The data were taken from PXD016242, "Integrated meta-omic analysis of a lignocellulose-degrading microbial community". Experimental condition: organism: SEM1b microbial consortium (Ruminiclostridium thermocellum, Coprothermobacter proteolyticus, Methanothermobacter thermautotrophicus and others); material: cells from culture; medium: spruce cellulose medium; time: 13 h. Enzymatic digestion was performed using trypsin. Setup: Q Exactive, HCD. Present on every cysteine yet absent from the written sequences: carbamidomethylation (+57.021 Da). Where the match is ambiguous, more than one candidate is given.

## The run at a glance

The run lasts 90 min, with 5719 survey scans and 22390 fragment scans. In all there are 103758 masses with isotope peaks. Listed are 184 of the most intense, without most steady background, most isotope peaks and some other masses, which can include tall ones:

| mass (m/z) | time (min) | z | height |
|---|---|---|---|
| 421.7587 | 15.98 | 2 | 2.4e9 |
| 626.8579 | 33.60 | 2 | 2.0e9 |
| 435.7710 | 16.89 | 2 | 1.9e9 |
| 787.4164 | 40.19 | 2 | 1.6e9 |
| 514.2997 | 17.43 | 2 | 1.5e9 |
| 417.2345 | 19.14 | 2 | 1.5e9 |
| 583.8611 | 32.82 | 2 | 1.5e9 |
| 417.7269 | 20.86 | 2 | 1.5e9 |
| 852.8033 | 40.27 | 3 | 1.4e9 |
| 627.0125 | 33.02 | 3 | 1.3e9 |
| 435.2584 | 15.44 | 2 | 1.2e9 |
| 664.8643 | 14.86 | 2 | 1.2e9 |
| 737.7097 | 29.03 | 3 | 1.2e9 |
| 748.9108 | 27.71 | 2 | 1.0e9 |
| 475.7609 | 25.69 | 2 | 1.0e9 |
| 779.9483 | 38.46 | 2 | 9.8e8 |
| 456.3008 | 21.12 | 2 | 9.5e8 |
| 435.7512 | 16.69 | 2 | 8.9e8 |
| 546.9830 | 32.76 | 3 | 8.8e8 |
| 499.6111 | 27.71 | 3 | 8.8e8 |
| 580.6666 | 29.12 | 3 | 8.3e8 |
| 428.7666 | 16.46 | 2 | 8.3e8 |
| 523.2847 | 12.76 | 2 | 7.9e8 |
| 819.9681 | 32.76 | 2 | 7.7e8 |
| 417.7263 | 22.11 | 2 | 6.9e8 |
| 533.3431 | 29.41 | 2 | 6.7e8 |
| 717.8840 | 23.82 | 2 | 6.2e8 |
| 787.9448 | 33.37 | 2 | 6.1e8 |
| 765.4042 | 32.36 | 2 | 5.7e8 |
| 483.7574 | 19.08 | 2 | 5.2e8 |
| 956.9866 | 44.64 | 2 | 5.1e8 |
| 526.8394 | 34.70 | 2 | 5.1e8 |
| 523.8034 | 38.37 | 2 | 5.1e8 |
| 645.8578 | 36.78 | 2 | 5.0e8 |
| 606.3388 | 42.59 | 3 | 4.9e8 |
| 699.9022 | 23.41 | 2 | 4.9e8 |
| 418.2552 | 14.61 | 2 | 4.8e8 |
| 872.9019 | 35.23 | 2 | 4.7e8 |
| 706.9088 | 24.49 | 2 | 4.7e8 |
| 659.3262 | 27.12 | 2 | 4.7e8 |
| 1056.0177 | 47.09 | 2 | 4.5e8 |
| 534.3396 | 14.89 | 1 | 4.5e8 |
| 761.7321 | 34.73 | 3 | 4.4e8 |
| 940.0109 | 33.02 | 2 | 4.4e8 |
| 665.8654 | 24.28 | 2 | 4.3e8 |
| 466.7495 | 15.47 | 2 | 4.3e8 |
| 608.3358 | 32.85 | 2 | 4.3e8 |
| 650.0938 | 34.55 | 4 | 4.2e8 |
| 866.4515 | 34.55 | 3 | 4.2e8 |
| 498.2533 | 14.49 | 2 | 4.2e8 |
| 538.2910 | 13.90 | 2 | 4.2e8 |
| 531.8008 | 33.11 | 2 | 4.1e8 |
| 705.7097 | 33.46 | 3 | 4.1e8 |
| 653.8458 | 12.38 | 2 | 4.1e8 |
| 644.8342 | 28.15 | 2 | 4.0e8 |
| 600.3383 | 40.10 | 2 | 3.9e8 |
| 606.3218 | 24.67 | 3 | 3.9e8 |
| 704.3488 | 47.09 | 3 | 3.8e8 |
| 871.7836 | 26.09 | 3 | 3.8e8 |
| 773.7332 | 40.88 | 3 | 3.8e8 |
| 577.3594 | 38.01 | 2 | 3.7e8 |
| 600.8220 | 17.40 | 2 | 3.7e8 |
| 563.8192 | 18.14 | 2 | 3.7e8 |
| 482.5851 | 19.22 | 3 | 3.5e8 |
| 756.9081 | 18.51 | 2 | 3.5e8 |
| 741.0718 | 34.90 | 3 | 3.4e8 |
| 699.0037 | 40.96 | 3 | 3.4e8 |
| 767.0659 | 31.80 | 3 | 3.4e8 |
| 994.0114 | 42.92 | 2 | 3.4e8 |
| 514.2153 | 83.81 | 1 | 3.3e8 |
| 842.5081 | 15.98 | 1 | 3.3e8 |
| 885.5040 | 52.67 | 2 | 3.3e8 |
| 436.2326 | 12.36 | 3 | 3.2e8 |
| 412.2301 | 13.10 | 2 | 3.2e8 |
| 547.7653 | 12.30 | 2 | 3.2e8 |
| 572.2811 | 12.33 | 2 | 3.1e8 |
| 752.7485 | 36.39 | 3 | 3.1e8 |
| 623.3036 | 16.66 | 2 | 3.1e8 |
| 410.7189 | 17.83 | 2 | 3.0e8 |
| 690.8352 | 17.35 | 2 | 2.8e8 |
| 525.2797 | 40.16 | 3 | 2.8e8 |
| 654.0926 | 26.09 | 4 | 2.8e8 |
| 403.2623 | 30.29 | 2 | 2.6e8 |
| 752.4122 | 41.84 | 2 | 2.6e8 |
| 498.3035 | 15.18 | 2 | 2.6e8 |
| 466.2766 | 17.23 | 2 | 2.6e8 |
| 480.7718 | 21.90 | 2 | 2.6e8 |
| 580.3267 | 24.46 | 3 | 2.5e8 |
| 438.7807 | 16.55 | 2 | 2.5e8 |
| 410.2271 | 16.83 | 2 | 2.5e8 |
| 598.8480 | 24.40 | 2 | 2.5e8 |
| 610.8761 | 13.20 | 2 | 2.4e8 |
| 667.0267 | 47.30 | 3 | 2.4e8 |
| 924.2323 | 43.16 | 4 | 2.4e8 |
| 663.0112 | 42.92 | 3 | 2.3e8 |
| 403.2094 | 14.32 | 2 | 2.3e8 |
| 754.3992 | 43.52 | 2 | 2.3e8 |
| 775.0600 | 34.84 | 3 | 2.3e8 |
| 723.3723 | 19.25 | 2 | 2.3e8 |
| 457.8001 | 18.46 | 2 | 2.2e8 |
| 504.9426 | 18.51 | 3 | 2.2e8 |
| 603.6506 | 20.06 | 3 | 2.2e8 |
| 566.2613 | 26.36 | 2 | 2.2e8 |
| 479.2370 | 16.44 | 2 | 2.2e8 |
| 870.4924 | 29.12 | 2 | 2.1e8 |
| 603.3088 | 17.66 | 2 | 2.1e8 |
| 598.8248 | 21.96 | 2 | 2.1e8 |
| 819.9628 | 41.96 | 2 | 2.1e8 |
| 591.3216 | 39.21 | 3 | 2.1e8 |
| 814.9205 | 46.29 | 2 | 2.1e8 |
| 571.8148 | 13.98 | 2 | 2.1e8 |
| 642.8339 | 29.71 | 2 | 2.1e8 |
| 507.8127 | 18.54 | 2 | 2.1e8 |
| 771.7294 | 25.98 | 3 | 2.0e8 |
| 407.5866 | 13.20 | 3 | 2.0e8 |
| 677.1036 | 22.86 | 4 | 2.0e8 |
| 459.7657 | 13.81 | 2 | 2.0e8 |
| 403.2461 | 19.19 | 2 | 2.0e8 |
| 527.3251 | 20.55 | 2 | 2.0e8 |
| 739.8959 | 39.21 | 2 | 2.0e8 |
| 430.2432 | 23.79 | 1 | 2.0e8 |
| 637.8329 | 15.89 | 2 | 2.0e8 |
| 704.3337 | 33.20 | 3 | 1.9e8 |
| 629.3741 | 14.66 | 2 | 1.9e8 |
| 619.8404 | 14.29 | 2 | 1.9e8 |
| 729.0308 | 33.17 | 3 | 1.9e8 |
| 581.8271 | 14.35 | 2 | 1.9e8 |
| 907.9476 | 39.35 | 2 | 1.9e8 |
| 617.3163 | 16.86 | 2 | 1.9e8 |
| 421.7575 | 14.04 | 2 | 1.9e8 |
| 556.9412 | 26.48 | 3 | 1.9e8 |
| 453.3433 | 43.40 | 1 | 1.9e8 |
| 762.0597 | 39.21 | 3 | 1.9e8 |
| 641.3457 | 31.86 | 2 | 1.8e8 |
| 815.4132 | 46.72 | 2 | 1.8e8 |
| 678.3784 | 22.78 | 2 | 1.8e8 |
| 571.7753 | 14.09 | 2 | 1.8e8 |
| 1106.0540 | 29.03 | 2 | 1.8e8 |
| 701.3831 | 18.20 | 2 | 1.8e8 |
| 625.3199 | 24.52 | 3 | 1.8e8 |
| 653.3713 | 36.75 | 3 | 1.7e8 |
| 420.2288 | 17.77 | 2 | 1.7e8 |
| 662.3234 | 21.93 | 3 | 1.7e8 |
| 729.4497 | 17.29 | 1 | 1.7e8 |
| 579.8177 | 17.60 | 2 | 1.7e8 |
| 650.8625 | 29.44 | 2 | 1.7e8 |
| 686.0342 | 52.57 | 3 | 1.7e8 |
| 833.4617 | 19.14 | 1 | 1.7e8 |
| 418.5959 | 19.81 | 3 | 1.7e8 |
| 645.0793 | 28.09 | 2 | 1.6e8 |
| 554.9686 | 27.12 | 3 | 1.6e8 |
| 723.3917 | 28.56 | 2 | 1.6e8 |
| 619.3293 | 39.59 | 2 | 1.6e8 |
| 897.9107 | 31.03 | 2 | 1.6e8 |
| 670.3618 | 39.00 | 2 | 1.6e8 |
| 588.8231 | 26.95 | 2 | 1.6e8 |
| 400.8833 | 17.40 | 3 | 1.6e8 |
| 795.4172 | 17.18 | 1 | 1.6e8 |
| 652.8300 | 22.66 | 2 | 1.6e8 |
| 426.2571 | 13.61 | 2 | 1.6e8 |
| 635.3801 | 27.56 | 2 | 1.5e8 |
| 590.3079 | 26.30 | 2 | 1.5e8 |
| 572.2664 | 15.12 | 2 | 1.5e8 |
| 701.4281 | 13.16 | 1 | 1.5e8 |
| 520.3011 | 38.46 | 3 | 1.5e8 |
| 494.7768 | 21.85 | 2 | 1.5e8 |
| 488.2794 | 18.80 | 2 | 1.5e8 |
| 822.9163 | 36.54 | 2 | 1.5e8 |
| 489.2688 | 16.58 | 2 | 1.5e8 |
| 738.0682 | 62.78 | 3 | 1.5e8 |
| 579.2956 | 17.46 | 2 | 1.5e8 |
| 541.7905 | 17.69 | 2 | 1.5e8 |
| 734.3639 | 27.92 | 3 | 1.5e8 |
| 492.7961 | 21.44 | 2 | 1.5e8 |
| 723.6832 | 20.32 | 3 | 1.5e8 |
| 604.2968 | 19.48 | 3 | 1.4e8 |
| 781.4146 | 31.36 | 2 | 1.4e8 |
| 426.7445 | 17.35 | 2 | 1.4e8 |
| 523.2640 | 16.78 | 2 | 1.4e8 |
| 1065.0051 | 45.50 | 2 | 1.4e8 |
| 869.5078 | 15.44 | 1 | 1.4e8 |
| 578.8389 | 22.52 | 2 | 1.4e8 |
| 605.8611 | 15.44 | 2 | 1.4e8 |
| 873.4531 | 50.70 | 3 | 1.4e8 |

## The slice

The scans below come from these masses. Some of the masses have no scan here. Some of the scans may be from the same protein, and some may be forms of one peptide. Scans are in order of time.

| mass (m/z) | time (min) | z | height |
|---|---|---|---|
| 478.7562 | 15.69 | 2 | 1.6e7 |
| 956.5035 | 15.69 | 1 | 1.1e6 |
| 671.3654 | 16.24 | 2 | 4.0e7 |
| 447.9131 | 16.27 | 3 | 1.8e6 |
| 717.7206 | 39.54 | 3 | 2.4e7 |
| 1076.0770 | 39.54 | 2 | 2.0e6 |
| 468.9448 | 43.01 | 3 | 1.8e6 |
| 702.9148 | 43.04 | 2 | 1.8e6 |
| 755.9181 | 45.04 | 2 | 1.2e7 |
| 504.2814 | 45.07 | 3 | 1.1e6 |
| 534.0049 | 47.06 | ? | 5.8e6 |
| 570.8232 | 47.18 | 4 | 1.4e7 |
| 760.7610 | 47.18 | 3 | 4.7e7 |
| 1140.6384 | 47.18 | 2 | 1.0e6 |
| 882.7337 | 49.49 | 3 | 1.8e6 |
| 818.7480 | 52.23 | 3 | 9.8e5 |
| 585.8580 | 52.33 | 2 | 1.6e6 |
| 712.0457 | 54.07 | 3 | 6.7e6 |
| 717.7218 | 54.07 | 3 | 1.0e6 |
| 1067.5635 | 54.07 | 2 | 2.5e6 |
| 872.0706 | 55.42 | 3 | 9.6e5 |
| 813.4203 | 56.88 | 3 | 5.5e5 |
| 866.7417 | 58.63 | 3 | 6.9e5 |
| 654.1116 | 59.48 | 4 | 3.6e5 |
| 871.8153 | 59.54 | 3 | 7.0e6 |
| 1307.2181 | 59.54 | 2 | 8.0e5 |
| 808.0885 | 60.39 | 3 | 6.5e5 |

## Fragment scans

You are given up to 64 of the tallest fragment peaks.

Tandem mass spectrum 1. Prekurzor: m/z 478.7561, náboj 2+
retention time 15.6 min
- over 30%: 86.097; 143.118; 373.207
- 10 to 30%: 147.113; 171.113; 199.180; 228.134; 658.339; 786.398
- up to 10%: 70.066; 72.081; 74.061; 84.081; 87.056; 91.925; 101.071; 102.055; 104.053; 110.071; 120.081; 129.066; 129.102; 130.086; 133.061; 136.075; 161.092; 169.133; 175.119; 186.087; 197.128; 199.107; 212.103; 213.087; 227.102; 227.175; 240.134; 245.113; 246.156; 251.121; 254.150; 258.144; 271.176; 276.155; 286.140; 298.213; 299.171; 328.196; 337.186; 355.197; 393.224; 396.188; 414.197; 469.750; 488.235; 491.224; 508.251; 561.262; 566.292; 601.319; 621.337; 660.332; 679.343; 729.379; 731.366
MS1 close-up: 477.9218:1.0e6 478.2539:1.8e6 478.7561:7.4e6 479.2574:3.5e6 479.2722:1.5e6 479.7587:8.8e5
Interpretation: GLGAGLDPEK (confident)
From: Cell division protein FtsZ (ftsZ, B5Y8D3, Coprothermobacter proteolyticus)
Fragment assignments:
mz,ion
70.066,Imm-P
84.081,Imm-K-NH3
86.097,Imm-L/I
101.071,internal-GA-CO
102.055,Imm-E
129.066,internal-GA
129.102,y1-H2O
130.086,y1-NH3
143.118,a2
147.113,y1
171.113,b2
186.087,internal-GAG
199.107,internal-PE-CO
213.087,internal-DP
227.102,internal-PE
228.134,b3
258.144,y2-H2O
271.176,a4
276.155,y2
286.140,internal-GLD
299.171,b4
355.197,y3-H2O
373.207,y3
469.750,parent-H2O++
488.235,y4
566.292,b7-H2O
601.319,y5
658.339,y6
729.379,y7
786.398,y8

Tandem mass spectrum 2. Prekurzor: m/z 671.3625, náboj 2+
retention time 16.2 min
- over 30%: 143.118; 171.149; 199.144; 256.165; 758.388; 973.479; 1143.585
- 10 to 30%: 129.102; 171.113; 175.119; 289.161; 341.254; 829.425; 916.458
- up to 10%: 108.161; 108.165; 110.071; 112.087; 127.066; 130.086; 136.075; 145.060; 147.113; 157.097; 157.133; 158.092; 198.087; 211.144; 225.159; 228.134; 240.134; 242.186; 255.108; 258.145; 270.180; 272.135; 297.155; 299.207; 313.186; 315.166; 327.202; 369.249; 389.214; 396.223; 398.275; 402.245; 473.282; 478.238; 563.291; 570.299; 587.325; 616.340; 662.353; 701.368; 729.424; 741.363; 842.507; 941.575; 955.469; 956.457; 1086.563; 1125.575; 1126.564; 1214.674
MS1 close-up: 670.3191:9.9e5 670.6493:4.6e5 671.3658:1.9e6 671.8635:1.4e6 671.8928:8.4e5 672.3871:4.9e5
Interpretation: VVGIGSAGNNALNR (confident)
From: Cell division protein FtsZ (ftsZ, B5Y8D3, Coprothermobacter proteolyticus)
Fragment assignments:
mz,ion
112.087,Imm-R-NH3
129.102,internal-VG-CO
143.118,internal-GI-CO
145.060,internal-GS
157.097,internal-VG
158.092,y1-NH3
171.113,internal-GI
171.149,a2
175.119,y1
199.144,b2
228.134,internal-LN
240.134,internal-IGS-H2O
256.165,b3
258.145,internal-IGS
270.180,internal-VGI
272.135,y2-NH3
289.161,y2
315.166,internal-GIGS
327.202,internal-VGIG
341.254,a4
369.249,b4
402.245,y3
473.282,y4
478.238,y10-H2O++
563.291,y12-H2O++
570.299,y5-NH3
587.325,y5
662.353,parent-H2O++
701.368,y6
741.363,y7-NH3
758.388,y7
829.425,y8
916.458,y9
955.469,y10-H2O
956.457,y10-NH3
973.479,y10
1086.563,y11
1125.575,y12-H2O
1126.564,y12-NH3
1143.585,y12

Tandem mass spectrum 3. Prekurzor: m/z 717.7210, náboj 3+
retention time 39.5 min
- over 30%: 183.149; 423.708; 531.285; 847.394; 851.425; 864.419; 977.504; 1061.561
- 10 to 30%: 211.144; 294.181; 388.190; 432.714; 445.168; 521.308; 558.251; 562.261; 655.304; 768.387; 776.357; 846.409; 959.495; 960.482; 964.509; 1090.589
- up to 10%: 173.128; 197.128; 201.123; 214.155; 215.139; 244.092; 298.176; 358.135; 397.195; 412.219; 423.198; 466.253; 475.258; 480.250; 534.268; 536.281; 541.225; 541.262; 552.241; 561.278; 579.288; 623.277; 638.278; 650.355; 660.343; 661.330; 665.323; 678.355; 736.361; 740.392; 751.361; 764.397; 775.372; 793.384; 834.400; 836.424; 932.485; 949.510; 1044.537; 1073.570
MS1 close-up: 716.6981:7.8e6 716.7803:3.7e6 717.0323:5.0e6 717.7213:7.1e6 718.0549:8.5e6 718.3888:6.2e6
Interpretation: QLAEHVDALIPISNENIFK (confident)
From: Cell division protein FtsZ (ftsZ, B5Y8D3, Coprothermobacter proteolyticus)
Fragment assignments:
mz,ion
173.128,internal-IS-CO
183.149,internal-IP-CO
201.123,internal-IS
211.144,internal-IP
214.155,a2
244.092,internal-NE
294.181,y2
298.176,internal-PIS
358.135,internal-NEN
388.190,b7-H2O++
397.195,b7++
412.219,internal-PISN
423.198,internal-HVDA
423.708,b8-H2O++
432.714,b8++
445.168,internal-SNEN
480.250,b9-H2O++
521.308,y4
531.285,y9++
541.262,internal-PISNE
561.278,b5-H2O
562.261,b5-NH3
579.288,b5
650.355,y5
655.304,internal-PISNEN
660.343,b6-H2O
661.330,b6-NH3
678.355,b6
764.397,y6
775.372,b7-H2O
776.357,b7-NH3
793.384,b7
834.400,y7-NH3
836.424,a8
846.409,b8-H2O
847.394,b8-NH3
851.425,y7
864.419,b8
949.510,a9
959.495,b9-H2O
960.482,b9-NH3
964.509,y8
977.504,b9
1044.537,y9-NH3
1061.561,y9
1073.570,b10-NH3
1090.589,b10

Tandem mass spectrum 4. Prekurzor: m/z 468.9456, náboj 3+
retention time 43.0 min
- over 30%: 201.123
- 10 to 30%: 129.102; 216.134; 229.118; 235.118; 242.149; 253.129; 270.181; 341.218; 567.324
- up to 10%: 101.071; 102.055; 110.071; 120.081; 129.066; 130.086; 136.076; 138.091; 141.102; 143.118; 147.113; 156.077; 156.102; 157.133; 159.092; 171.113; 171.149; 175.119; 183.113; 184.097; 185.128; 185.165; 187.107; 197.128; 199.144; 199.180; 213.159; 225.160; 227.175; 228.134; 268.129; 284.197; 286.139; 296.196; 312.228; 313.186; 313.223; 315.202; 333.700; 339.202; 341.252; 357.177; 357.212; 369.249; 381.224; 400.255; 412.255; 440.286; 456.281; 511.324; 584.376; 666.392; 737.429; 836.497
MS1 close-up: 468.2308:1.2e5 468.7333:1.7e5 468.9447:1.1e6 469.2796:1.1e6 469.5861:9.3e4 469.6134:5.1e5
Interpretation: DLGALVVAVVSKPH (confident)
From: Cell division protein FtsZ (ftsZ, B5Y8D3, Coprothermobacter proteolyticus)
Fragment assignments:
mz,ion
101.071,internal-GA-CO
110.071,Imm-H
129.066,internal-GA
143.118,internal-LG-CO
156.077,y1
157.133,internal-AL-CO
171.113,internal-LG
171.149,internal-VV-CO
185.128,internal-AL
185.165,internal-LV-CO
187.107,internal-VS
199.144,internal-VV
201.123,a2
213.159,internal-LV
216.134,internal-SK
229.118,b2
235.118,y2-H2O
242.149,internal-LGA
253.129,y2
268.129,b3-H2O
270.181,internal-VVA
284.197,internal-ALV
286.139,b3
312.228,internal-LVV
313.186,internal-SKP
315.202,internal-VSK
333.700,y6++
341.218,internal-GALV
357.177,b4
357.212,internal-AVVS
369.249,internal-VVAV
381.224,y3
412.255,internal-VSKP
567.324,y5
666.392,y6
737.429,y7
836.497,y8

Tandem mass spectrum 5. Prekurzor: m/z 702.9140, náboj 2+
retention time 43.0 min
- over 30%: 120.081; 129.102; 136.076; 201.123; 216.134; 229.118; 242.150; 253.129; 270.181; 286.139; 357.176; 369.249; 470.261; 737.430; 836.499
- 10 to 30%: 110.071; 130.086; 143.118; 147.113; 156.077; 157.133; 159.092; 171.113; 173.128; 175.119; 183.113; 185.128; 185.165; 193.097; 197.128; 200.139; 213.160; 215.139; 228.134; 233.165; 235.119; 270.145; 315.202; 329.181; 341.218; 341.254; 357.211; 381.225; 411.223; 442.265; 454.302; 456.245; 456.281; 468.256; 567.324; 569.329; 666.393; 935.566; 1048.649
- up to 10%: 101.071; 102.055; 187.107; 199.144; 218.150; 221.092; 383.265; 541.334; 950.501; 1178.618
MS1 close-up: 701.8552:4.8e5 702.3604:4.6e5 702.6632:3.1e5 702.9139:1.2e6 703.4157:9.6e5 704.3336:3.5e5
The same neutral mass as scan 4, at another charge and at about the same time. The peaks in common include scan 4's b4, y1, y2, y3, y5, y6, y7 and y8.
Interpretation: DLGALVVAVVSKPH (confident)
From: Cell division protein FtsZ (ftsZ, B5Y8D3, Coprothermobacter proteolyticus)
Fragment assignments:
mz,ion
110.071,Imm-H
143.118,internal-LG-CO
156.077,y1
157.133,internal-AL-CO
171.113,internal-LG
185.128,internal-AL
185.165,internal-LV-CO
187.107,internal-VS
199.144,internal-VV
201.123,a2
213.160,internal-LV
216.134,internal-SK
229.118,b2
235.119,y2-H2O
242.150,internal-LGA
253.129,y2
270.181,internal-VVA
286.139,b3
315.202,internal-VSK
329.181,a4
341.218,internal-GALV
357.176,b4
357.211,internal-AVVS
369.249,internal-VVAV
381.225,y3
383.265,internal-ALVV
442.265,a5
468.256,y4
470.261,b5
541.334,a6
567.324,y5
569.329,b6
666.393,y6
737.430,y7
836.499,y8
935.566,y9
1048.649,y10

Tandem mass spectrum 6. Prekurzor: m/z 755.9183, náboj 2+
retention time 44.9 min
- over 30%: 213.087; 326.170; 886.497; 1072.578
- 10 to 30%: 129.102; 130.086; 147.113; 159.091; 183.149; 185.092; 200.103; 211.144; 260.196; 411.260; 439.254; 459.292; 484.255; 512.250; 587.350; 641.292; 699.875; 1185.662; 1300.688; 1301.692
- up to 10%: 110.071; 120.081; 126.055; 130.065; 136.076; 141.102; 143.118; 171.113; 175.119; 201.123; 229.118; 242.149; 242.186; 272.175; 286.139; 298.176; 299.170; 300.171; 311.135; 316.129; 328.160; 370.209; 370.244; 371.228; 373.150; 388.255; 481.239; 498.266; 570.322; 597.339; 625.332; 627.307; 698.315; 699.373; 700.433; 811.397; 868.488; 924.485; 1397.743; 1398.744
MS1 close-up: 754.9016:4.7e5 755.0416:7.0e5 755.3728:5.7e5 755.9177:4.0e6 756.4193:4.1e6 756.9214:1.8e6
Interpretation: IPDLWEGIQAQIK (confident)
From: Cell division protein FtsZ (ftsZ, B5Y8D3, Coprothermobacter proteolyticus)
Fragment assignments:
mz,ion
129.102,y1-H2O
130.086,y1-NH3
143.118,internal-GI-CO
147.113,y1
159.091,Imm-W
171.113,internal-GI
183.149,a2
185.092,internal-PD-CO
200.103,internal-QA
201.123,internal-DL-CO
211.144,b2
213.087,internal-PD
229.118,internal-DL
242.149,internal-IQ
242.186,y2-H2O
260.196,y2
272.175,internal-LW-CO
298.176,a3
299.170,internal-GIQ
300.171,internal-LW
316.129,internal-WE
326.170,b3
328.160,internal-QAQ
370.209,internal-GIQA
370.244,y3-H2O
371.228,y3-NH3
373.150,internal-WEG
388.255,y3
411.260,a4
439.254,b4
459.292,y4
512.250,internal-PDLW
570.322,y5-NH3
587.350,y5
597.339,a5
625.332,b5
641.292,internal-PDLWE
698.315,internal-PDLWEG
699.373,y12++
699.875,y12++ isotope
700.433,y6
811.397,b7
868.488,y8-H2O
886.497,y8
924.485,b8
1072.578,y9
1185.662,y10
1300.688,y11
1301.692,y11 isotope
1397.743,y12
1398.744,y12 isotope

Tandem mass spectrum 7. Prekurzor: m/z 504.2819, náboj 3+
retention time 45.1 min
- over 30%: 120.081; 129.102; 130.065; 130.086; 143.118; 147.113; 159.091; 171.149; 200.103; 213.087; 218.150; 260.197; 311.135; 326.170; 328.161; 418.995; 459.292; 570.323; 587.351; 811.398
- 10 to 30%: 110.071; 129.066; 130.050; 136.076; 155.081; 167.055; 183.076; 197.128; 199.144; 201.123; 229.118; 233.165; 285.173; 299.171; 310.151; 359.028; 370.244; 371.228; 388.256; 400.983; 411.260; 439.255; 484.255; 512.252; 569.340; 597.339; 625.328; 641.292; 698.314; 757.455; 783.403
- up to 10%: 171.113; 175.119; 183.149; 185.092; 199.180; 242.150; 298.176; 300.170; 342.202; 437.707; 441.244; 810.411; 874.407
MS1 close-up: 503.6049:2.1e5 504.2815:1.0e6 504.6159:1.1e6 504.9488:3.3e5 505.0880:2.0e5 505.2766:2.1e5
Same neutral mass as scan 6, in a different charge state and at about the same time. Recurring here: that scan's b4, b5, b7, y1, y2, y3, y4 and y5.
Interpretation: IPDLWEGIQAQIK (confident)
From: Cell division protein FtsZ (ftsZ, B5Y8D3, Coprothermobacter proteolyticus)
Fragment assignments:
mz,ion
129.102,y1-H2O
130.086,y1-NH3
147.113,y1
159.091,Imm-W
183.149,a2
260.197,y2
298.176,a3
299.171,internal-GIQ
326.170,b3
328.161,internal-QAQ
370.244,y3-H2O
371.228,y3-NH3
388.256,y3
411.260,a4
439.255,b4
441.244,internal-IQAQ
459.292,y4
512.252,internal-PDLW
570.323,y5-NH3
587.351,y5
597.339,a5
625.328,b5
641.292,internal-PDLWE
698.314,internal-PDLWEG
757.455,y7
783.403,a7
811.398,b7

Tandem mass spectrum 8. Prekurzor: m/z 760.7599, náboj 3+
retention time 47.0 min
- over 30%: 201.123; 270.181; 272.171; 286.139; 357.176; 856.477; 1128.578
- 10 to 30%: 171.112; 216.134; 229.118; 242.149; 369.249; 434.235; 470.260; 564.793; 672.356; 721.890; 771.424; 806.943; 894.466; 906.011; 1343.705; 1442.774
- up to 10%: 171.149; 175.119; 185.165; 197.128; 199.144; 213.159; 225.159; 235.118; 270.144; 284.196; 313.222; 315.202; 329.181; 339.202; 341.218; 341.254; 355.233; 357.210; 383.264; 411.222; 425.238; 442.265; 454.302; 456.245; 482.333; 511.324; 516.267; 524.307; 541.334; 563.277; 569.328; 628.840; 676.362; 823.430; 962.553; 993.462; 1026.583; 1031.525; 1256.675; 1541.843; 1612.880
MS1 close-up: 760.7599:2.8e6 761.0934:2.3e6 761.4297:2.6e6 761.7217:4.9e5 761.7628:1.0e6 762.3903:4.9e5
Relative to scan 4, this peptide measures about 875.44 Da heavier. Shared peaks include scan 4's b2, b3 and b4. Moved by the same mass: scan 4's y1 to 1031.525 (y9 here), y2 to 1128.578 (y10 here), y3 to 1256.675 (y11 here), y5 to 1442.774 (y13 here), y6 to 1541.843 (y14 here).
Interpretation: DLGALVVAVVSKPHAFIEGTTR (confident)
From: Cell division protein FtsZ (ftsZ, B5Y8D3, Coprothermobacter proteolyticus)
Fragment assignments:
mz,ion
171.112,internal-LG
171.149,internal-VV-CO
175.119,y1
185.165,internal-LV-CO
199.144,internal-VV
201.123,a2
213.159,internal-LV
216.134,internal-SK
229.118,b2
235.118,internal-PH
242.149,internal-LGA
270.181,internal-VVA
284.196,internal-ALV
286.139,b3
315.202,internal-VSK
329.181,a4
341.218,internal-GALV
355.233,internal-LGAL
357.176,b4
357.210,internal-AVVS
369.249,internal-VVAV
383.264,internal-ALVV
434.235,y4
442.265,a5
470.260,b5
516.267,y9++
541.334,a6
563.277,y5
564.793,y10++
569.328,b6
628.840,y11++
672.356,y12++
676.362,y6
721.890,y13++
771.424,y14++
806.943,y15++
823.430,y7
856.477,y16++
894.466,y8
906.011,y17++
962.553,y18++
1026.583,y20++
1031.525,y9
1128.578,y10
1256.675,y11
1343.705,y12
1442.774,y13
1541.843,y14
1612.880,y15

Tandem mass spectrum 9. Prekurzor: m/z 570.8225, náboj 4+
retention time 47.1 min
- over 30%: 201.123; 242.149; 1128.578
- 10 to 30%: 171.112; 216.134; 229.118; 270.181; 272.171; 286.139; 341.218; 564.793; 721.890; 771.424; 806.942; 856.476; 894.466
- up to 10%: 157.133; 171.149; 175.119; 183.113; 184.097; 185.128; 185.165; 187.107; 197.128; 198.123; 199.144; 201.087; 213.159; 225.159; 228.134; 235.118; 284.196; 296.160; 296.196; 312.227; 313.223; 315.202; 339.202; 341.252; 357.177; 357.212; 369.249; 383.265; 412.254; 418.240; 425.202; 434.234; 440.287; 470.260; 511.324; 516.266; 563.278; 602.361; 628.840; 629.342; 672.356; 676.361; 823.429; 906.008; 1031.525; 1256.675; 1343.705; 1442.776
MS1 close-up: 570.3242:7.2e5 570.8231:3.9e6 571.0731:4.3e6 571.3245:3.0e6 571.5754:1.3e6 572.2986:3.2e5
Same neutral mass as scan 8, in a different charge state and at about the same time. The peaks in common include scan 8's y12, y12++, y13, y13++, y14++, y15++, y16++ and y17++.
Interpretation: DLGALVVAVVSKPHAFIEGTTR (confident)
From: Cell division protein FtsZ (ftsZ, B5Y8D3, Coprothermobacter proteolyticus)
Fragment assignments:
mz,ion
157.133,internal-AL-CO
171.112,internal-LG
171.149,internal-VV-CO
175.119,y1
185.128,internal-AL
185.165,internal-LV-CO
187.107,internal-VS
198.123,internal-SK-H2O
199.144,internal-VV
201.123,a2
213.159,internal-LV
216.134,internal-SK
229.118,b2
235.118,internal-PH
242.149,internal-LGA
270.181,internal-VVA
284.196,internal-ALV
286.139,b3
312.227,internal-LVV
315.202,internal-VSK
341.218,internal-GALV
357.177,b4
357.212,internal-AVVS
369.249,internal-VVAV
383.265,internal-ALVV
412.254,internal-VSKP
434.234,y4
470.260,b5
516.266,y9++
563.278,y5
564.793,y10++
628.840,y11++
629.342,y11++ isotope
672.356,y12++
676.361,y6
721.890,y13++
771.424,y14++
806.942,y15++
823.429,y7
856.476,y16++
894.466,y8
906.008,y17++
1031.525,y9
1128.578,y10
1256.675,y11
1343.705,y12
1442.776,y13

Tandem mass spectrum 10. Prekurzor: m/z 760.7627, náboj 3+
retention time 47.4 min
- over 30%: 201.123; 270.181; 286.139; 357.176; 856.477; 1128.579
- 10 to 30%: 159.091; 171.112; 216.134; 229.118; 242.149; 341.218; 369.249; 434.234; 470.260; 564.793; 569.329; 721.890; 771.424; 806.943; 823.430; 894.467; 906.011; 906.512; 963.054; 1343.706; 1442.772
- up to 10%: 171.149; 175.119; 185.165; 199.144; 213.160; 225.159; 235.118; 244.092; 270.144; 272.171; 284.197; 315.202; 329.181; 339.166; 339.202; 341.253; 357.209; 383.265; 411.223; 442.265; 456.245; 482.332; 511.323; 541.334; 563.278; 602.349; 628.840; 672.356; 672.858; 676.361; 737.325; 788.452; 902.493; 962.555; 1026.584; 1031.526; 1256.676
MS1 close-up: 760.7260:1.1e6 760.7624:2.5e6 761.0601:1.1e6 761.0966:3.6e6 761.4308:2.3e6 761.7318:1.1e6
The same neutral mass as scan 9, at another charge and at about the same time. The peaks in common include that scan's y12, y12++, y13, y13++, y14++, y15++, y16++ and y17++.
Interpretation: DLGALVVAVVSKPHAFIEGTTR (confident)
From: Cell division protein FtsZ (ftsZ, B5Y8D3, Coprothermobacter proteolyticus)
Fragment assignments:
mz,ion
171.112,internal-LG
171.149,internal-VV-CO
175.119,y1
185.165,internal-LV-CO
199.144,internal-VV
201.123,a2
213.160,internal-LV
216.134,internal-SK
229.118,b2
235.118,internal-PH
242.149,internal-LGA
270.181,internal-VVA
284.197,internal-ALV
286.139,b3
315.202,internal-VSK
329.181,a4
339.166,b4-H2O
341.218,internal-GALV
357.176,b4
369.249,internal-VVAV
383.265,internal-ALVV
434.234,y4
442.265,a5
470.260,b5
541.334,a6
563.278,y5
564.793,y10++
569.329,b6
628.840,y11++
672.356,y12++
672.858,y12++ isotope
676.361,y6
721.890,y13++
771.424,y14++
806.943,y15++
823.430,y7
856.477,y16++
894.467,y8
906.011,y17++
906.512,y17++ isotope
962.555,y18++
963.054,y18++ isotope
1026.584,y20++
1031.526,y9
1128.579,y10
1256.676,y11
1343.706,y12
1442.772,y13

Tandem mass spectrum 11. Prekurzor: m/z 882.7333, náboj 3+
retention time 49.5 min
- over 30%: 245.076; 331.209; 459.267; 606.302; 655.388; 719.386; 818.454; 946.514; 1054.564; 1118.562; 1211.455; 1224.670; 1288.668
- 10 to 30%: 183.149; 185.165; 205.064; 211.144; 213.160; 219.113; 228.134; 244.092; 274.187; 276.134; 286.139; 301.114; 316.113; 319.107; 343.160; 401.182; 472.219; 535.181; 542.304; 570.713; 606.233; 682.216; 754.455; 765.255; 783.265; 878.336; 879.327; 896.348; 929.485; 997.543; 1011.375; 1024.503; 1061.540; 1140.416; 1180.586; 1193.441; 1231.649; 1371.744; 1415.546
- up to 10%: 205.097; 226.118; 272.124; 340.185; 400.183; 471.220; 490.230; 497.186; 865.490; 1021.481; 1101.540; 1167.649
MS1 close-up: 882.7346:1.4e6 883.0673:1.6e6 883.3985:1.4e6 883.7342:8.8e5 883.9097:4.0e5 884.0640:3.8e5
Interpretation: M(+31.99)GNSEMTLDEAFGLGDQVLM(+15.99)QGVR (possible) or MGNSEM(+31.99)TLDEAFGLGDQVLM(+15.99)QGVR (unlikely)
From: Cell division protein FtsZ (ftsZ, B5Y8D3, Coprothermobacter proteolyticus)
Fragment assignments for the first candidate:
mz,ion
185.165,internal-VL-CO
205.097,internal-FG
213.160,internal-VL
219.113,internal-AF
228.134,internal-QV
244.092,internal-DQ
245.076,internal-DE
274.187,y2
276.134,internal-AFG
286.139,internal-LGD
301.114,internal-GDQ
316.113,internal-DEA
331.209,y3
343.160,internal-DQV
400.183,internal-GDQV
459.267,y4
542.304,y5-CH4SO
606.302,y5
655.388,y6-CH4SO
682.216,b6
719.386,y6
754.455,y7-CH4SO
765.255,b7-H2O
783.265,b7
818.454,y7
878.336,b8-H2O
879.327,b8-NH3
896.348,b8
929.485,y8-NH3
946.514,y8
997.543,y9-CH4SO
1011.375,b9
1054.564,y10-CH4SO
1061.540,y9
1101.540,y10-NH3
1118.562,y10
1140.416,b10
1167.649,y11-CH4SO
1193.441,b11-H2O
1211.455,b11
1224.670,y12-CH4SO
1231.649,y11
1288.668,y12
1371.744,y13-CH4SO
1415.546,b13

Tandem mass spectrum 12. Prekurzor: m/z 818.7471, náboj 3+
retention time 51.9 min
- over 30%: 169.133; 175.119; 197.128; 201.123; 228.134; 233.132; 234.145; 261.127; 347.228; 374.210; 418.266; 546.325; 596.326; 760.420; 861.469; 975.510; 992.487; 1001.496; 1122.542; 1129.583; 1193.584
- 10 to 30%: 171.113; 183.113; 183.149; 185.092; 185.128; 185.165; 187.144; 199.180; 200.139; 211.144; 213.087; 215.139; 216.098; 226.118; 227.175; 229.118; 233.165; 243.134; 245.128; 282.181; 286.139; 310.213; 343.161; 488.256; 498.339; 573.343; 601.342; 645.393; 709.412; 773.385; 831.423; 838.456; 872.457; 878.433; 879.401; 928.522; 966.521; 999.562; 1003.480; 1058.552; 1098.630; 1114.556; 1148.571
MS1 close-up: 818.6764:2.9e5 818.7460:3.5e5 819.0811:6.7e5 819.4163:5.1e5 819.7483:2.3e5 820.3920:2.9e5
Interpretation: M(+15.99)ILGGIDGVEFIAM(+15.99)NTDVQALSK (confident)
From: Cell division protein FtsZ (ftsZ, B5Y8D3, Coprothermobacter proteolyticus)
Fragment assignments:
mz,ion
171.113,internal-LG
185.128,internal-IA
197.128,b2-CH4SO
199.180,internal-IL-CO
200.139,internal-VQ-CO
201.123,y4-NH3++
216.098,internal-NT
227.175,internal-IL
228.134,internal-VQ
229.118,internal-ID
233.132,a2
234.145,y2
261.127,b2
286.139,internal-GID
310.213,b3-CH4SO
343.161,internal-DVQ
347.228,y3
374.210,b3
418.266,y4
488.256,b5
546.325,y5
573.343,a6
601.342,b6
645.393,y6
760.420,y7
773.385,b8
861.469,y8
872.457,b9
975.510,y9
1001.496,b10
1058.552,y10-CH4SO
1122.542,y10
1129.583,y11-CH4SO
1148.571,b11
1193.584,y11

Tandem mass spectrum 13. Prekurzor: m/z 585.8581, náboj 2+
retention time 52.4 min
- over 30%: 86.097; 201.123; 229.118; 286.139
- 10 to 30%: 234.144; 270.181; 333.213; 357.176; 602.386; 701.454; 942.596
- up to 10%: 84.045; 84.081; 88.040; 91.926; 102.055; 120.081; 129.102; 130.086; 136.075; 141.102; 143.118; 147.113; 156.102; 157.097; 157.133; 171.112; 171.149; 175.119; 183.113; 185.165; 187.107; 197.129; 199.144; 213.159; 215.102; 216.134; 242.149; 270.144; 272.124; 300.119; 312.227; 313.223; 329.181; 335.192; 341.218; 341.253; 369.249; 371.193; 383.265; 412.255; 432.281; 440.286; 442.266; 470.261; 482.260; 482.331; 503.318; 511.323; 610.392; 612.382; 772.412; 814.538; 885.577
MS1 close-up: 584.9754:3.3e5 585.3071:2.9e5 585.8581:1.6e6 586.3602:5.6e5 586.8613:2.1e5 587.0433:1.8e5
Compared with scan 5, the neutral mass is about 234.11 Da lighter. Recurring here: scan 5's b2, b3, b4 and b5. Moved by the same mass: scan 5's y3 to 147.113 (y1 here), y4 to 234.144 (y2 here), y5 to 333.213 (y3 here), y6 to 432.281 (y4 here), y7 to 503.318 (y5 here).
Interpretation: DLGALVVAVVSK (confident)
From: Cell division protein FtsZ (ftsZ, B5Y8D3, Coprothermobacter proteolyticus)
Fragment assignments:
mz,ion
84.081,Imm-K-NH3
86.097,Imm-L/I
88.040,a1
129.102,y1-H2O
130.086,y1-NH3
143.118,internal-LG-CO
147.113,y1
171.112,internal-LG
171.149,internal-VV-CO
185.165,internal-LV-CO
187.107,internal-VS
199.144,internal-VV
201.123,a2
213.159,internal-LV
216.134,y2-H2O
229.118,b2
234.144,y2
242.149,internal-LGA
270.181,internal-VVA
286.139,b3
312.227,internal-LVV
329.181,a4
333.213,y3
341.218,internal-GALV
357.176,b4
369.249,internal-VVAV
383.265,internal-ALVV
432.281,y4
442.266,a5
470.261,b5
503.318,y5
602.386,y6
701.454,y7
814.538,y8
885.577,y9
942.596,y10

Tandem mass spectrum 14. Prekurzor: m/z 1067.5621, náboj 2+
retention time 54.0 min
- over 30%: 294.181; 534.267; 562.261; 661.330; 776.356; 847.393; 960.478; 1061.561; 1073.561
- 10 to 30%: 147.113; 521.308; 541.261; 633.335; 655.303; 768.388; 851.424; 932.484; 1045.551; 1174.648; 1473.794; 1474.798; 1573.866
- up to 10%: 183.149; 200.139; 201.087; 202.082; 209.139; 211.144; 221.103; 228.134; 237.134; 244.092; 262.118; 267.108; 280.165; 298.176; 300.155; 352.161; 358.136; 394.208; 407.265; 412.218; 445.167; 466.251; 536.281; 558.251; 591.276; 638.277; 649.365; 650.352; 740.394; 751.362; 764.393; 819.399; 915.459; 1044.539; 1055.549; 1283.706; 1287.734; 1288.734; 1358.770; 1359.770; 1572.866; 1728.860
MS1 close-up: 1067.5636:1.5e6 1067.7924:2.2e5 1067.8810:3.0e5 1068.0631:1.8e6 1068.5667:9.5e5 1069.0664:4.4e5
Relative to scan 3, this peptide measures about 17.03 Da lighter. Shared peaks include scan 3's y2, y4, y5, y6, y7 and y9. Moved by the same mass: that scan's b5 to 562.261, b6 to 661.330, b7 to 776.356, b8 to 847.393, b9 to 960.478.
Interpretation: (-17.03)-QLAEHVDALIPISNENIFK (confident)
From: Cell division protein FtsZ (ftsZ, B5Y8D3, Coprothermobacter proteolyticus)
Fragment assignments:
mz,ion
147.113,y1
183.149,internal-IP-CO
200.139,internal-NI-CO
201.087,internal-AE
202.082,internal-SN
209.139,internal-HV-CO
211.144,internal-IP
228.134,internal-NI
237.134,internal-HV
244.092,internal-NE
267.108,internal-EH
280.165,internal-PIS-H2O
294.181,y2
298.176,internal-PIS
300.155,internal-DAL
352.161,internal-HVD
358.136,internal-NEN
407.265,y3
412.218,internal-PISN
445.167,internal-SNEN
521.308,y4
534.267,a5
541.261,internal-PISNE
562.261,b5
633.335,a6
650.352,y5
655.303,internal-PISNEN
661.330,b6
764.393,y6
776.356,b7
819.399,a8
847.393,b8
851.424,y7
932.484,a9
960.478,b9
1044.539,y9-NH3
1055.549,b10-H2O
1061.561,y9
1073.561,b10
1174.648,y10
1283.706,b12
1287.734,y11
1288.734,y11 isotope
1358.770,y12
1359.770,y12 isotope
1473.794,y13
1474.798,y13 isotope
1572.866,y14

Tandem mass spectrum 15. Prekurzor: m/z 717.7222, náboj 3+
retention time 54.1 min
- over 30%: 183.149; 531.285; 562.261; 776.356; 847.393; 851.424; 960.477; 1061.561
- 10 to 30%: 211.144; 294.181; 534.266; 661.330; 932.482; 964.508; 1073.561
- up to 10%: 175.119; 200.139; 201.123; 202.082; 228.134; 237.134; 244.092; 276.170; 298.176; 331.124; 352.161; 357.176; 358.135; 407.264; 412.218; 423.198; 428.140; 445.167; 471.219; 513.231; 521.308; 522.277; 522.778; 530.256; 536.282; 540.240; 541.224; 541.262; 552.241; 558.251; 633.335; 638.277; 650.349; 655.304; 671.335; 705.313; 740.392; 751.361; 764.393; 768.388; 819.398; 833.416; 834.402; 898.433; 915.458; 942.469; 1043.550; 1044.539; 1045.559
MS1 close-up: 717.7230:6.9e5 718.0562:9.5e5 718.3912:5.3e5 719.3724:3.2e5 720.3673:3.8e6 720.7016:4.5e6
Same precursor as scan 3, but 15 min later. Recurring here: scan 3's y2, y4, y5, y6, y7, y8, y9 and y9++.
Interpretation: QLAEHVDALIPISNENIFK (probable)
From: Cell division protein FtsZ (ftsZ, B5Y8D3, Coprothermobacter proteolyticus)
Fragment assignments:
mz,ion
183.149,internal-IP-CO
200.139,internal-NI-CO
201.123,internal-IS
202.082,internal-SN
211.144,internal-IP
228.134,internal-NI
237.134,internal-HV
244.092,internal-NE
276.170,y2-H2O
294.181,y2
298.176,internal-PIS
331.124,internal-SNE
352.161,internal-HVD
357.176,internal-ENI
358.135,internal-NEN
407.264,y3
412.218,internal-PISN
423.198,internal-HVDA
445.167,internal-SNEN
471.219,internal-NENI
521.308,y4
522.277,y9-H2O++
522.778,y9-H2O++ isotope
531.285,y9++
541.262,internal-PISNE
562.261,b5-NH3
650.349,y5
655.304,internal-PISNEN
661.330,b6-NH3
764.393,y6
776.356,b7-NH3
833.416,y7-H2O
834.402,y7-NH3
847.393,b8-NH3
851.424,y7
960.477,b9-NH3
964.508,y8
1043.550,y9-H2O
1044.539,y9-NH3
1061.561,y9
1073.561,b10-NH3

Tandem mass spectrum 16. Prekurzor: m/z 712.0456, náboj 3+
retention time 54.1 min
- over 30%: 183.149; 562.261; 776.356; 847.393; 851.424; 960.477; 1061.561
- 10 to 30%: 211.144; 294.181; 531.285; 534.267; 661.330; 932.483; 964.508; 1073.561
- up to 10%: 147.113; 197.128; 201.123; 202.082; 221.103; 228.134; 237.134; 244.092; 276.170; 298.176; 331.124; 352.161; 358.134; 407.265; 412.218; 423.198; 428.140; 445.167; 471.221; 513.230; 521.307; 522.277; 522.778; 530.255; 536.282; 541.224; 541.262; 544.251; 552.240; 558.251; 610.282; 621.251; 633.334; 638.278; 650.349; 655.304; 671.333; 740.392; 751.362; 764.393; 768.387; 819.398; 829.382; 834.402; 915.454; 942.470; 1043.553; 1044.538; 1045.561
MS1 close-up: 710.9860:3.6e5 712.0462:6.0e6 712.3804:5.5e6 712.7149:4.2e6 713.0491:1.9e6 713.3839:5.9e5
Same neutral mass as scan 14, at another charge and at about the same time. Recurring here: scan 14's y1, y2, y3, y4, y5, y6, y7 and y9.
Interpretation: (-17.03)-QLAEHVDALIPISNENIFK (confident)
From: Cell division protein FtsZ (ftsZ, B5Y8D3, Coprothermobacter proteolyticus)
Fragment assignments:
mz,ion
147.113,y1
183.149,internal-IP-CO
197.128,a2
201.123,internal-IS
202.082,internal-SN
211.144,internal-IP
228.134,internal-NI
237.134,internal-HV
244.092,internal-NE
276.170,y2-H2O
294.181,y2
298.176,internal-PIS
331.124,internal-SNE
352.161,internal-HVD
358.134,internal-NEN
407.265,y3
412.218,internal-PISN
423.198,internal-HVDA
445.167,internal-SNEN
471.221,internal-NENI
521.307,y4
522.277,y9-H2O++
522.778,y9-H2O++ isotope
531.285,y9++
534.267,a5
541.262,internal-PISNE
544.251,b5-H2O
562.261,b5
633.334,a6
650.349,y5
655.304,internal-PISNEN
661.330,b6
764.393,y6
776.356,b7
819.398,a8
829.382,b8-H2O
834.402,y7-NH3
847.393,b8
851.424,y7
932.483,a9
942.470,b9-H2O
960.477,b9
964.508,y8
1043.553,y9-H2O
1044.538,y9-NH3
1045.561,a10
1061.561,y9
1073.561,b10

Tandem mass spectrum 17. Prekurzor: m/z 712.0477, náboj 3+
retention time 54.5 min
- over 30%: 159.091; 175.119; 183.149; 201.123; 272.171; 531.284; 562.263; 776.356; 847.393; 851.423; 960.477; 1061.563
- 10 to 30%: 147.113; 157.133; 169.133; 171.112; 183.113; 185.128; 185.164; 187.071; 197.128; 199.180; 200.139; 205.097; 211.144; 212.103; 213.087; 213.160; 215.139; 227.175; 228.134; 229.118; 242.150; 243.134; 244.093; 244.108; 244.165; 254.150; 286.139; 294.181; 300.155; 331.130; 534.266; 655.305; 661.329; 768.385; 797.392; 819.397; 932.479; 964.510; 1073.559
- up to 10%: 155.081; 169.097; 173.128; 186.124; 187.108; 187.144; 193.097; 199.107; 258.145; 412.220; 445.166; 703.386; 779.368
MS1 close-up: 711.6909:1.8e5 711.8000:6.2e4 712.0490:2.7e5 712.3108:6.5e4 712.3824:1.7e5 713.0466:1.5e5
Same precursor as scan 16 and at about the same time. Shared peaks include scan 16's b9, b10, y1, y2, y7, y8, y9 and y9++.
Interpretation: (-17.03)-QLAEHVDALIPISNENIFK (confident)
From: Cell division protein FtsZ (ftsZ, B5Y8D3, Coprothermobacter proteolyticus)
Fragment assignments:
mz,ion
147.113,y1
197.128,a2
286.139,internal-VDA
294.181,y2
300.155,internal-DAL
412.220,internal-PISN
445.166,internal-SNEN
531.284,y9++
534.266,a5
562.263,b5
655.305,internal-PISNEN
661.329,b6
776.356,b7
819.397,a8
847.393,b8
851.423,y7
932.479,a9
960.477,b9
964.510,y8
1061.563,y9
1073.559,b10

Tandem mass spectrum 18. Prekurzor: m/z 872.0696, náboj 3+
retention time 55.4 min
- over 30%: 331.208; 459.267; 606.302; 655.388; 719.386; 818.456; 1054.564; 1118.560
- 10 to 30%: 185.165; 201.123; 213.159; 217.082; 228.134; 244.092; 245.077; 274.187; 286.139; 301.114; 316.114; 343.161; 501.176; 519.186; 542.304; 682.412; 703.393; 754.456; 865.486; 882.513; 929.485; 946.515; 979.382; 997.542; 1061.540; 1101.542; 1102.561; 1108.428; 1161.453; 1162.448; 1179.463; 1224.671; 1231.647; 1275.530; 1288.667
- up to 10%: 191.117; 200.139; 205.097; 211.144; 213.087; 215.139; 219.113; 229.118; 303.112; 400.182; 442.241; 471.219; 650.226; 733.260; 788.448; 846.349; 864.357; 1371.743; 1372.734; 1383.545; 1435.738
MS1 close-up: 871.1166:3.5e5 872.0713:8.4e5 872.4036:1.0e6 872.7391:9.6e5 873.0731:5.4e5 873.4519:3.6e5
Interpretation: MGNSEMTLDEAFGLGDQVLM(+15.99)QGVR (confident)
From: Cell division protein FtsZ (ftsZ, B5Y8D3, Coprothermobacter proteolyticus)
Fragment assignments:
mz,ion
185.165,internal-VL-CO
191.117,internal-AF-CO
200.139,internal-QV-CO
201.123,internal-LD-CO
205.097,internal-FG
213.159,internal-VL
215.139,internal-TL
217.082,internal-SE
219.113,internal-AF
228.134,internal-QV
229.118,internal-LD
244.092,internal-DQ
245.077,internal-DE
274.187,y2
286.139,internal-LGD
301.114,internal-GDQ
303.112,b3
316.114,internal-DEA
331.208,y3
343.161,internal-DQV
400.182,internal-GDQV
442.241,y4-NH3
459.267,y4
501.176,b5-H2O
519.186,b5
542.304,y5-CH4SO
606.302,y5
650.226,b6
655.388,y6-CH4SO
719.386,y6
733.260,b7-H2O
754.456,y7-CH4SO
818.456,y7
846.349,b8-H2O
864.357,b8
882.513,y8-CH4SO
929.485,y8-NH3
946.515,y8
979.382,b9
997.542,y9-CH4SO
1054.564,y10-CH4SO
1061.540,y9
1101.542,y10-NH3
1108.428,b10
1118.560,y10
1161.453,b11-H2O
1162.448,b11-NH3
1179.463,b11
1224.671,y12-CH4SO
1231.647,y11
1288.667,y12
1371.743,y13-CH4SO
1383.545,b13
1435.738,y13

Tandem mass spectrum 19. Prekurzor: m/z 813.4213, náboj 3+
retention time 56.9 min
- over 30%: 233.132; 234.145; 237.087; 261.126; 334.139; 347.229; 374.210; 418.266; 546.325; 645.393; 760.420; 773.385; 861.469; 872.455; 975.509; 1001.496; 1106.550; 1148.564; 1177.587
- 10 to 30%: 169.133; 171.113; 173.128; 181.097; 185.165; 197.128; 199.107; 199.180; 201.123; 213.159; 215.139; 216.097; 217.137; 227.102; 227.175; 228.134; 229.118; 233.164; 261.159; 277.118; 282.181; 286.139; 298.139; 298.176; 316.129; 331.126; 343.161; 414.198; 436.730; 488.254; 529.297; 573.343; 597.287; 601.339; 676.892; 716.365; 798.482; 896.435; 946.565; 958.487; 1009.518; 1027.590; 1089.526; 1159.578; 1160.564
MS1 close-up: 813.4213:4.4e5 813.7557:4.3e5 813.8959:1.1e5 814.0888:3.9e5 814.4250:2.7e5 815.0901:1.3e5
Compared with scan 12, the neutral mass is about 15.98 Da lighter. Shared peaks include scan 12's y2, y3, y4, y5, y6, y7, y8 and y9. Moved by the same mass: scan 12's y10 to 1106.550, y11 to 1177.587.
Interpretation: M(+15.99)ILGGIDGVEFIAMNTDVQALSK (probable)
From: Cell division protein FtsZ (ftsZ, B5Y8D3, Coprothermobacter proteolyticus)
Fragment assignments:
mz,ion
171.113,internal-LG
197.128,b2-CH4SO
199.180,internal-IL-CO
201.123,y4-NH3++
216.097,internal-NT
227.175,internal-IL
228.134,internal-VQ
229.118,internal-ID
233.132,a2
233.164,internal-FI-CO
234.145,y2
261.126,b2
261.159,internal-FI
277.118,internal-EF
286.139,internal-GID
331.126,internal-NTD
343.161,internal-DVQ
347.229,y3
374.210,b3
414.198,internal-DVQA
418.266,y4
488.254,b5
529.297,y5-NH3
546.325,y5
573.343,a6
601.339,b6
645.393,y6
716.365,b7
760.420,y7
773.385,b8
861.469,y8
872.455,b9
958.487,y9-NH3
975.509,y9
1001.496,b10
1089.526,y10-NH3
1106.550,y10
1148.564,b11
1159.578,y11-H2O
1160.564,y11-NH3
1177.587,y11

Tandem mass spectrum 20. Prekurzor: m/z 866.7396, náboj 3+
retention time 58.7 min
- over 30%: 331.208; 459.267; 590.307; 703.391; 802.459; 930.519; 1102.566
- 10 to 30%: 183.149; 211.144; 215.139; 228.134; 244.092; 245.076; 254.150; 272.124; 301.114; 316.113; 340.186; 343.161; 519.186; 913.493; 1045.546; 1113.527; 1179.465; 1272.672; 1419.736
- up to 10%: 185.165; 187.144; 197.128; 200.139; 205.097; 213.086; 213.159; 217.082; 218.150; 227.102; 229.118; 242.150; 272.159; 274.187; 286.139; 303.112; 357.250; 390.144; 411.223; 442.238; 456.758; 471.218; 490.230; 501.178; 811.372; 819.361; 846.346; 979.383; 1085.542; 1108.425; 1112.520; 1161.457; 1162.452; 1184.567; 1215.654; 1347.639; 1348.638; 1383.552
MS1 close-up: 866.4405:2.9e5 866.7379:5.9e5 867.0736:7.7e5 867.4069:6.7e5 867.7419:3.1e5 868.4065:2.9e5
Relative to scan 18, the neutral mass is about 15.99 Da lighter. The peaks in common include that scan's b5, b9, b10, b11, b13, y2, y3 and y4. Moved by the same mass: scan 18's y5 to 590.307, y6 to 703.391, y7 to 802.459, y8 to 930.519, y9 to 1045.546.
Interpretation: MGNSEMTLDEAFGLGDQVLMQGVR (confident)
From: Cell division protein FtsZ (ftsZ, B5Y8D3, Coprothermobacter proteolyticus)
Fragment assignments:
mz,ion
185.165,internal-VL-CO
187.144,internal-TL-CO
197.128,internal-TL-H2O
200.139,internal-QV-CO
205.097,internal-FG
213.159,internal-VL
215.139,internal-TL
217.082,internal-SE
228.134,internal-QV
229.118,internal-LD
244.092,internal-DQ
245.076,internal-DE
274.187,y2
286.139,internal-LGD
301.114,internal-GDQ
303.112,b3
316.113,internal-DEA
331.208,y3
343.161,internal-DQV
390.144,b4
442.238,y4-NH3
459.267,y4
501.178,b5-H2O
519.186,b5
590.307,y5
703.391,y6
802.459,y7
846.346,b8-H2O
913.493,y8-NH3
930.519,y8
979.383,b9
1045.546,y9
1085.542,y10-NH3
1102.566,y10
1108.425,b10
1161.457,b11-H2O
1162.452,b11-H2O isotope
1179.465,b11
1215.654,y11
1272.672,y12
1383.552,b13
1419.736,y13

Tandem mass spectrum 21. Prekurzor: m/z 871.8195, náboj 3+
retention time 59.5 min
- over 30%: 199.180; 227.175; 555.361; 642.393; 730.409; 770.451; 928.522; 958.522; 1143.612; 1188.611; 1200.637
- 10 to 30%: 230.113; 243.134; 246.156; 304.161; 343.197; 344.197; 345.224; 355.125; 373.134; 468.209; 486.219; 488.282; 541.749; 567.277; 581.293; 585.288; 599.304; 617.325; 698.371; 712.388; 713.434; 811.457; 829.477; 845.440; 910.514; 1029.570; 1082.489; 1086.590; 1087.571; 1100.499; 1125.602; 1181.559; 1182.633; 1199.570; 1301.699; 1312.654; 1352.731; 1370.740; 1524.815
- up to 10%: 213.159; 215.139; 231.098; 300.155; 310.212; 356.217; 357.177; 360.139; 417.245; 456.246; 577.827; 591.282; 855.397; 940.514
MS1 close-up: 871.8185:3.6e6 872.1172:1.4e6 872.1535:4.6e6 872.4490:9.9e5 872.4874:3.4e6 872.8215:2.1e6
Interpretation: LLEGADLVFITAGLGGGTGTGASPIVAR (probable)
From: Cell division protein FtsZ (ftsZ, B5Y8D3, Coprothermobacter proteolyticus)
Fragment assignments:
mz,ion
199.180,a2
213.159,internal-LV
215.139,internal-IT
227.175,b2
230.113,internal-TAG
243.134,internal-LE
246.156,y2
300.155,internal-LEG
310.212,internal-PIV
343.197,internal-ITAG
345.224,y3
356.217,b3
357.177,internal-GADL
373.134,internal-EGAD
555.361,y5
581.293,b6-H2O
599.304,b6
642.393,y6
712.388,b7
713.434,y7
770.451,y8
811.457,b8
910.514,y10-H2O
928.522,y10
940.514,b9-H2O
958.522,b9
1029.570,y11
1086.590,y12
1125.602,y13-H2O
1143.612,y13
1182.633,y14-H2O
1200.637,y14
1352.731,y16-H2O
1370.740,y16
1524.815,y18-H2O
Probable second peptide in the scan: VVHGGEEFTGSVLITEEVIEALER, 3+, precursor 871.78. Ions: y2 304.161, y3 417.245, y4 488.282, y5 617.325, y6 730.409, y7 829.477, b8 855.397, b11 1100.499, y10 1188.611, b12 1199.570, y11 1301.699, b13 1312.654

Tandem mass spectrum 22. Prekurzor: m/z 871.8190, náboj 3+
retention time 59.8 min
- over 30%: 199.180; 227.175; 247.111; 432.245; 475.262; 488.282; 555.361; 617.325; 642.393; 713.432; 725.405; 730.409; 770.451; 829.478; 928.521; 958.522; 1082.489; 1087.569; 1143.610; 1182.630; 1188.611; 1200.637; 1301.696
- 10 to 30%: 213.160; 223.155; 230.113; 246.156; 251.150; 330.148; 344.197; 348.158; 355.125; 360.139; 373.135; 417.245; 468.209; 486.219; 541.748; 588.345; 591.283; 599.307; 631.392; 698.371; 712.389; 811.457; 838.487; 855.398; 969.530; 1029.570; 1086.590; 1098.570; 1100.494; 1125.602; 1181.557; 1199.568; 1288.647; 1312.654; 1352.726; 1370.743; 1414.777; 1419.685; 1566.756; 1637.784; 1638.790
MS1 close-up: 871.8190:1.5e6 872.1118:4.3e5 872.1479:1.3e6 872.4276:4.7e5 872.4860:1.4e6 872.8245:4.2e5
Same precursor as scan 21 and at about the same time. Shared peaks include scan 21's y7, y8, y10, y11, y12, y13, y14 and y16.
Interpretation: LLEGADLVFITAGLGGGTGTGASPIVAR (probable)
From: Cell division protein FtsZ (ftsZ, B5Y8D3, Coprothermobacter proteolyticus)
Fragment assignments:
mz,ion
199.180,a2
213.160,internal-LV
227.175,b2
230.113,internal-TAG
246.156,y2
373.135,internal-EGAD
555.361,y5
599.307,b6
642.393,y6
712.389,b7
713.432,y7
770.451,y8
811.457,b8
928.521,y10
958.522,b9
1029.570,y11
1086.590,y12
1125.602,y13-H2O
1143.610,y13
1182.630,y14-H2O
1200.637,y14
1352.726,y16-H2O
1370.743,y16
Probable second peptide in the scan: VVHGGEEFTGSVLITEEVIEALER, 3+, precursor 871.78. Ions: y3 417.245, y4 488.282, y5 617.325, y6 730.409, y7 829.478, b8 855.398, y9 1087.569, b11 1100.494, y10 1188.611, b12 1199.568, y11 1301.696, b13 1312.654, y12 1414.777

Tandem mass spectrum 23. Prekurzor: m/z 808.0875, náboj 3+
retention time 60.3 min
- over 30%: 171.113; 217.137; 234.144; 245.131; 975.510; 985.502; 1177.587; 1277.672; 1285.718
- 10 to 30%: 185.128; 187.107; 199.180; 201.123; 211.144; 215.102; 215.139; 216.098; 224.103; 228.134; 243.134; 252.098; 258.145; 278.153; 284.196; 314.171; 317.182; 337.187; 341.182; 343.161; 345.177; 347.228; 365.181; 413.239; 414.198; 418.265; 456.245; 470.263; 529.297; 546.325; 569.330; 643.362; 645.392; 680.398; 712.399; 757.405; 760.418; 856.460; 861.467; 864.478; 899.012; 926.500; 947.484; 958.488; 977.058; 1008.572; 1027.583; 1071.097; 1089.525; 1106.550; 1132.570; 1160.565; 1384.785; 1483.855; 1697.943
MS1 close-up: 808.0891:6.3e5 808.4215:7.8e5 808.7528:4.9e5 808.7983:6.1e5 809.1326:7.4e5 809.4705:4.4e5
Relative to scan 19, the neutral mass is about 16.00 Da lighter. The peaks in common include that scan's y4, y5, y6, y7, y8, y9, y10 and y11. Shifted by that mass: scan 19's b2 to 245.131, b9 to 856.460, b10 to 985.502, b11 to 1132.570.
Interpretation: MILGGIDGVEFIAMNTDVQALSK (confident)
From: Cell division protein FtsZ (ftsZ, B5Y8D3, Coprothermobacter proteolyticus)
Fragment assignments:
mz,ion
201.123,y4-NH3++
217.137,a2
228.134,internal-LGG
234.144,y2
245.131,b2
284.196,internal-ILG
343.161,internal-DVQ
347.228,y3
414.198,internal-DVQA
418.265,y4
529.297,y5-NH3
546.325,y5
645.392,y6
760.418,y7
856.460,b9
861.467,y8
958.488,y9-NH3
975.510,y9
985.502,b10
1089.525,y10-NH3
1106.550,y10
1132.570,b11
1160.565,y11-NH3
1177.587,y11

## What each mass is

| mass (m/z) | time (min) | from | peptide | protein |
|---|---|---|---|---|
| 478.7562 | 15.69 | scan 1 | GLGAGLDPEK | ftsZ |
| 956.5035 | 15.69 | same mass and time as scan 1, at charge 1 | GLGAGLDPEK | ftsZ |
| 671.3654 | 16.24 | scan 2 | VVGIGSAGNNALNR | ftsZ |
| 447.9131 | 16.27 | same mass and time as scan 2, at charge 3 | VVGIGSAGNNALNR | ftsZ |
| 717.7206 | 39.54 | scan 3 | QLAEHVDALIPISNENIFK | ftsZ |
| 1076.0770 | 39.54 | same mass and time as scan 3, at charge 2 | QLAEHVDALIPISNENIFK | ftsZ |
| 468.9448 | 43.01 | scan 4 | DLGALVVAVVSKPH | ftsZ |
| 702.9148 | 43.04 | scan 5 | DLGALVVAVVSKPH | ftsZ |
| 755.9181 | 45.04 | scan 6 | IPDLWEGIQAQIK | ftsZ |
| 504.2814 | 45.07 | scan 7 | IPDLWEGIQAQIK | ftsZ |
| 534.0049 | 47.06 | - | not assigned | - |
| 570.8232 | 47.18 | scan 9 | DLGALVVAVVSKPHAFIEGTTR | ftsZ |
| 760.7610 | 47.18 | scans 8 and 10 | DLGALVVAVVSKPHAFIEGTTR | ftsZ |
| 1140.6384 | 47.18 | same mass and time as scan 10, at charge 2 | DLGALVVAVVSKPHAFIEGTTR | ftsZ |
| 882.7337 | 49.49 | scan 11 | M(+31.99)GNSEMTLDEAFGLGDQVLM(+15.99)QGVR (site uncertain) | ftsZ |
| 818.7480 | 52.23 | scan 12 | M(+15.99)ILGGIDGVEFIAM(+15.99)NTDVQALSK | ftsZ |
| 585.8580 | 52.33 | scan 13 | DLGALVVAVVSK | ftsZ |
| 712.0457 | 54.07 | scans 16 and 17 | (-17.03)-QLAEHVDALIPISNENIFK | ftsZ |
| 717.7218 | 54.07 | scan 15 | QLAEHVDALIPISNENIFK | ftsZ |
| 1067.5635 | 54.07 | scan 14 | (-17.03)-QLAEHVDALIPISNENIFK | ftsZ |
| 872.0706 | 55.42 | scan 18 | MGNSEMTLDEAFGLGDQVLM(+15.99)QGVR | ftsZ |
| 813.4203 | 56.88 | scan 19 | M(+15.99)ILGGIDGVEFIAMNTDVQALSK | ftsZ |
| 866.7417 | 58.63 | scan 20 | MGNSEMTLDEAFGLGDQVLMQGVR | ftsZ |
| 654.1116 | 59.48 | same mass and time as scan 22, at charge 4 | LLEGADLVFITAGLGGGTGTGASPIVAR | ftsZ |
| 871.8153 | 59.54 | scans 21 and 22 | LLEGADLVFITAGLGGGTGTGASPIVAR | ftsZ |
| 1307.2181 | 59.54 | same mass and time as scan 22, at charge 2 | LLEGADLVFITAGLGGGTGTGASPIVAR | ftsZ |
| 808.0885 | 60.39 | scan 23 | MILGGIDGVEFIAMNTDVQALSK | ftsZ |

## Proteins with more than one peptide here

- Scans 1, 2, 3, 4, 5, 6, 7, 8, 9, 10, 11, 12, 13, 14, 15, 16, 17, 18, 19, 20, 21, 22 and 23: 10 peptides of Cell division protein FtsZ (ftsZ, B5Y8D3, Coprothermobacter proteolyticus). These scans cover residues 5-54, 70-79, 94-121, 125-146 and 156-198 of its 352 residues.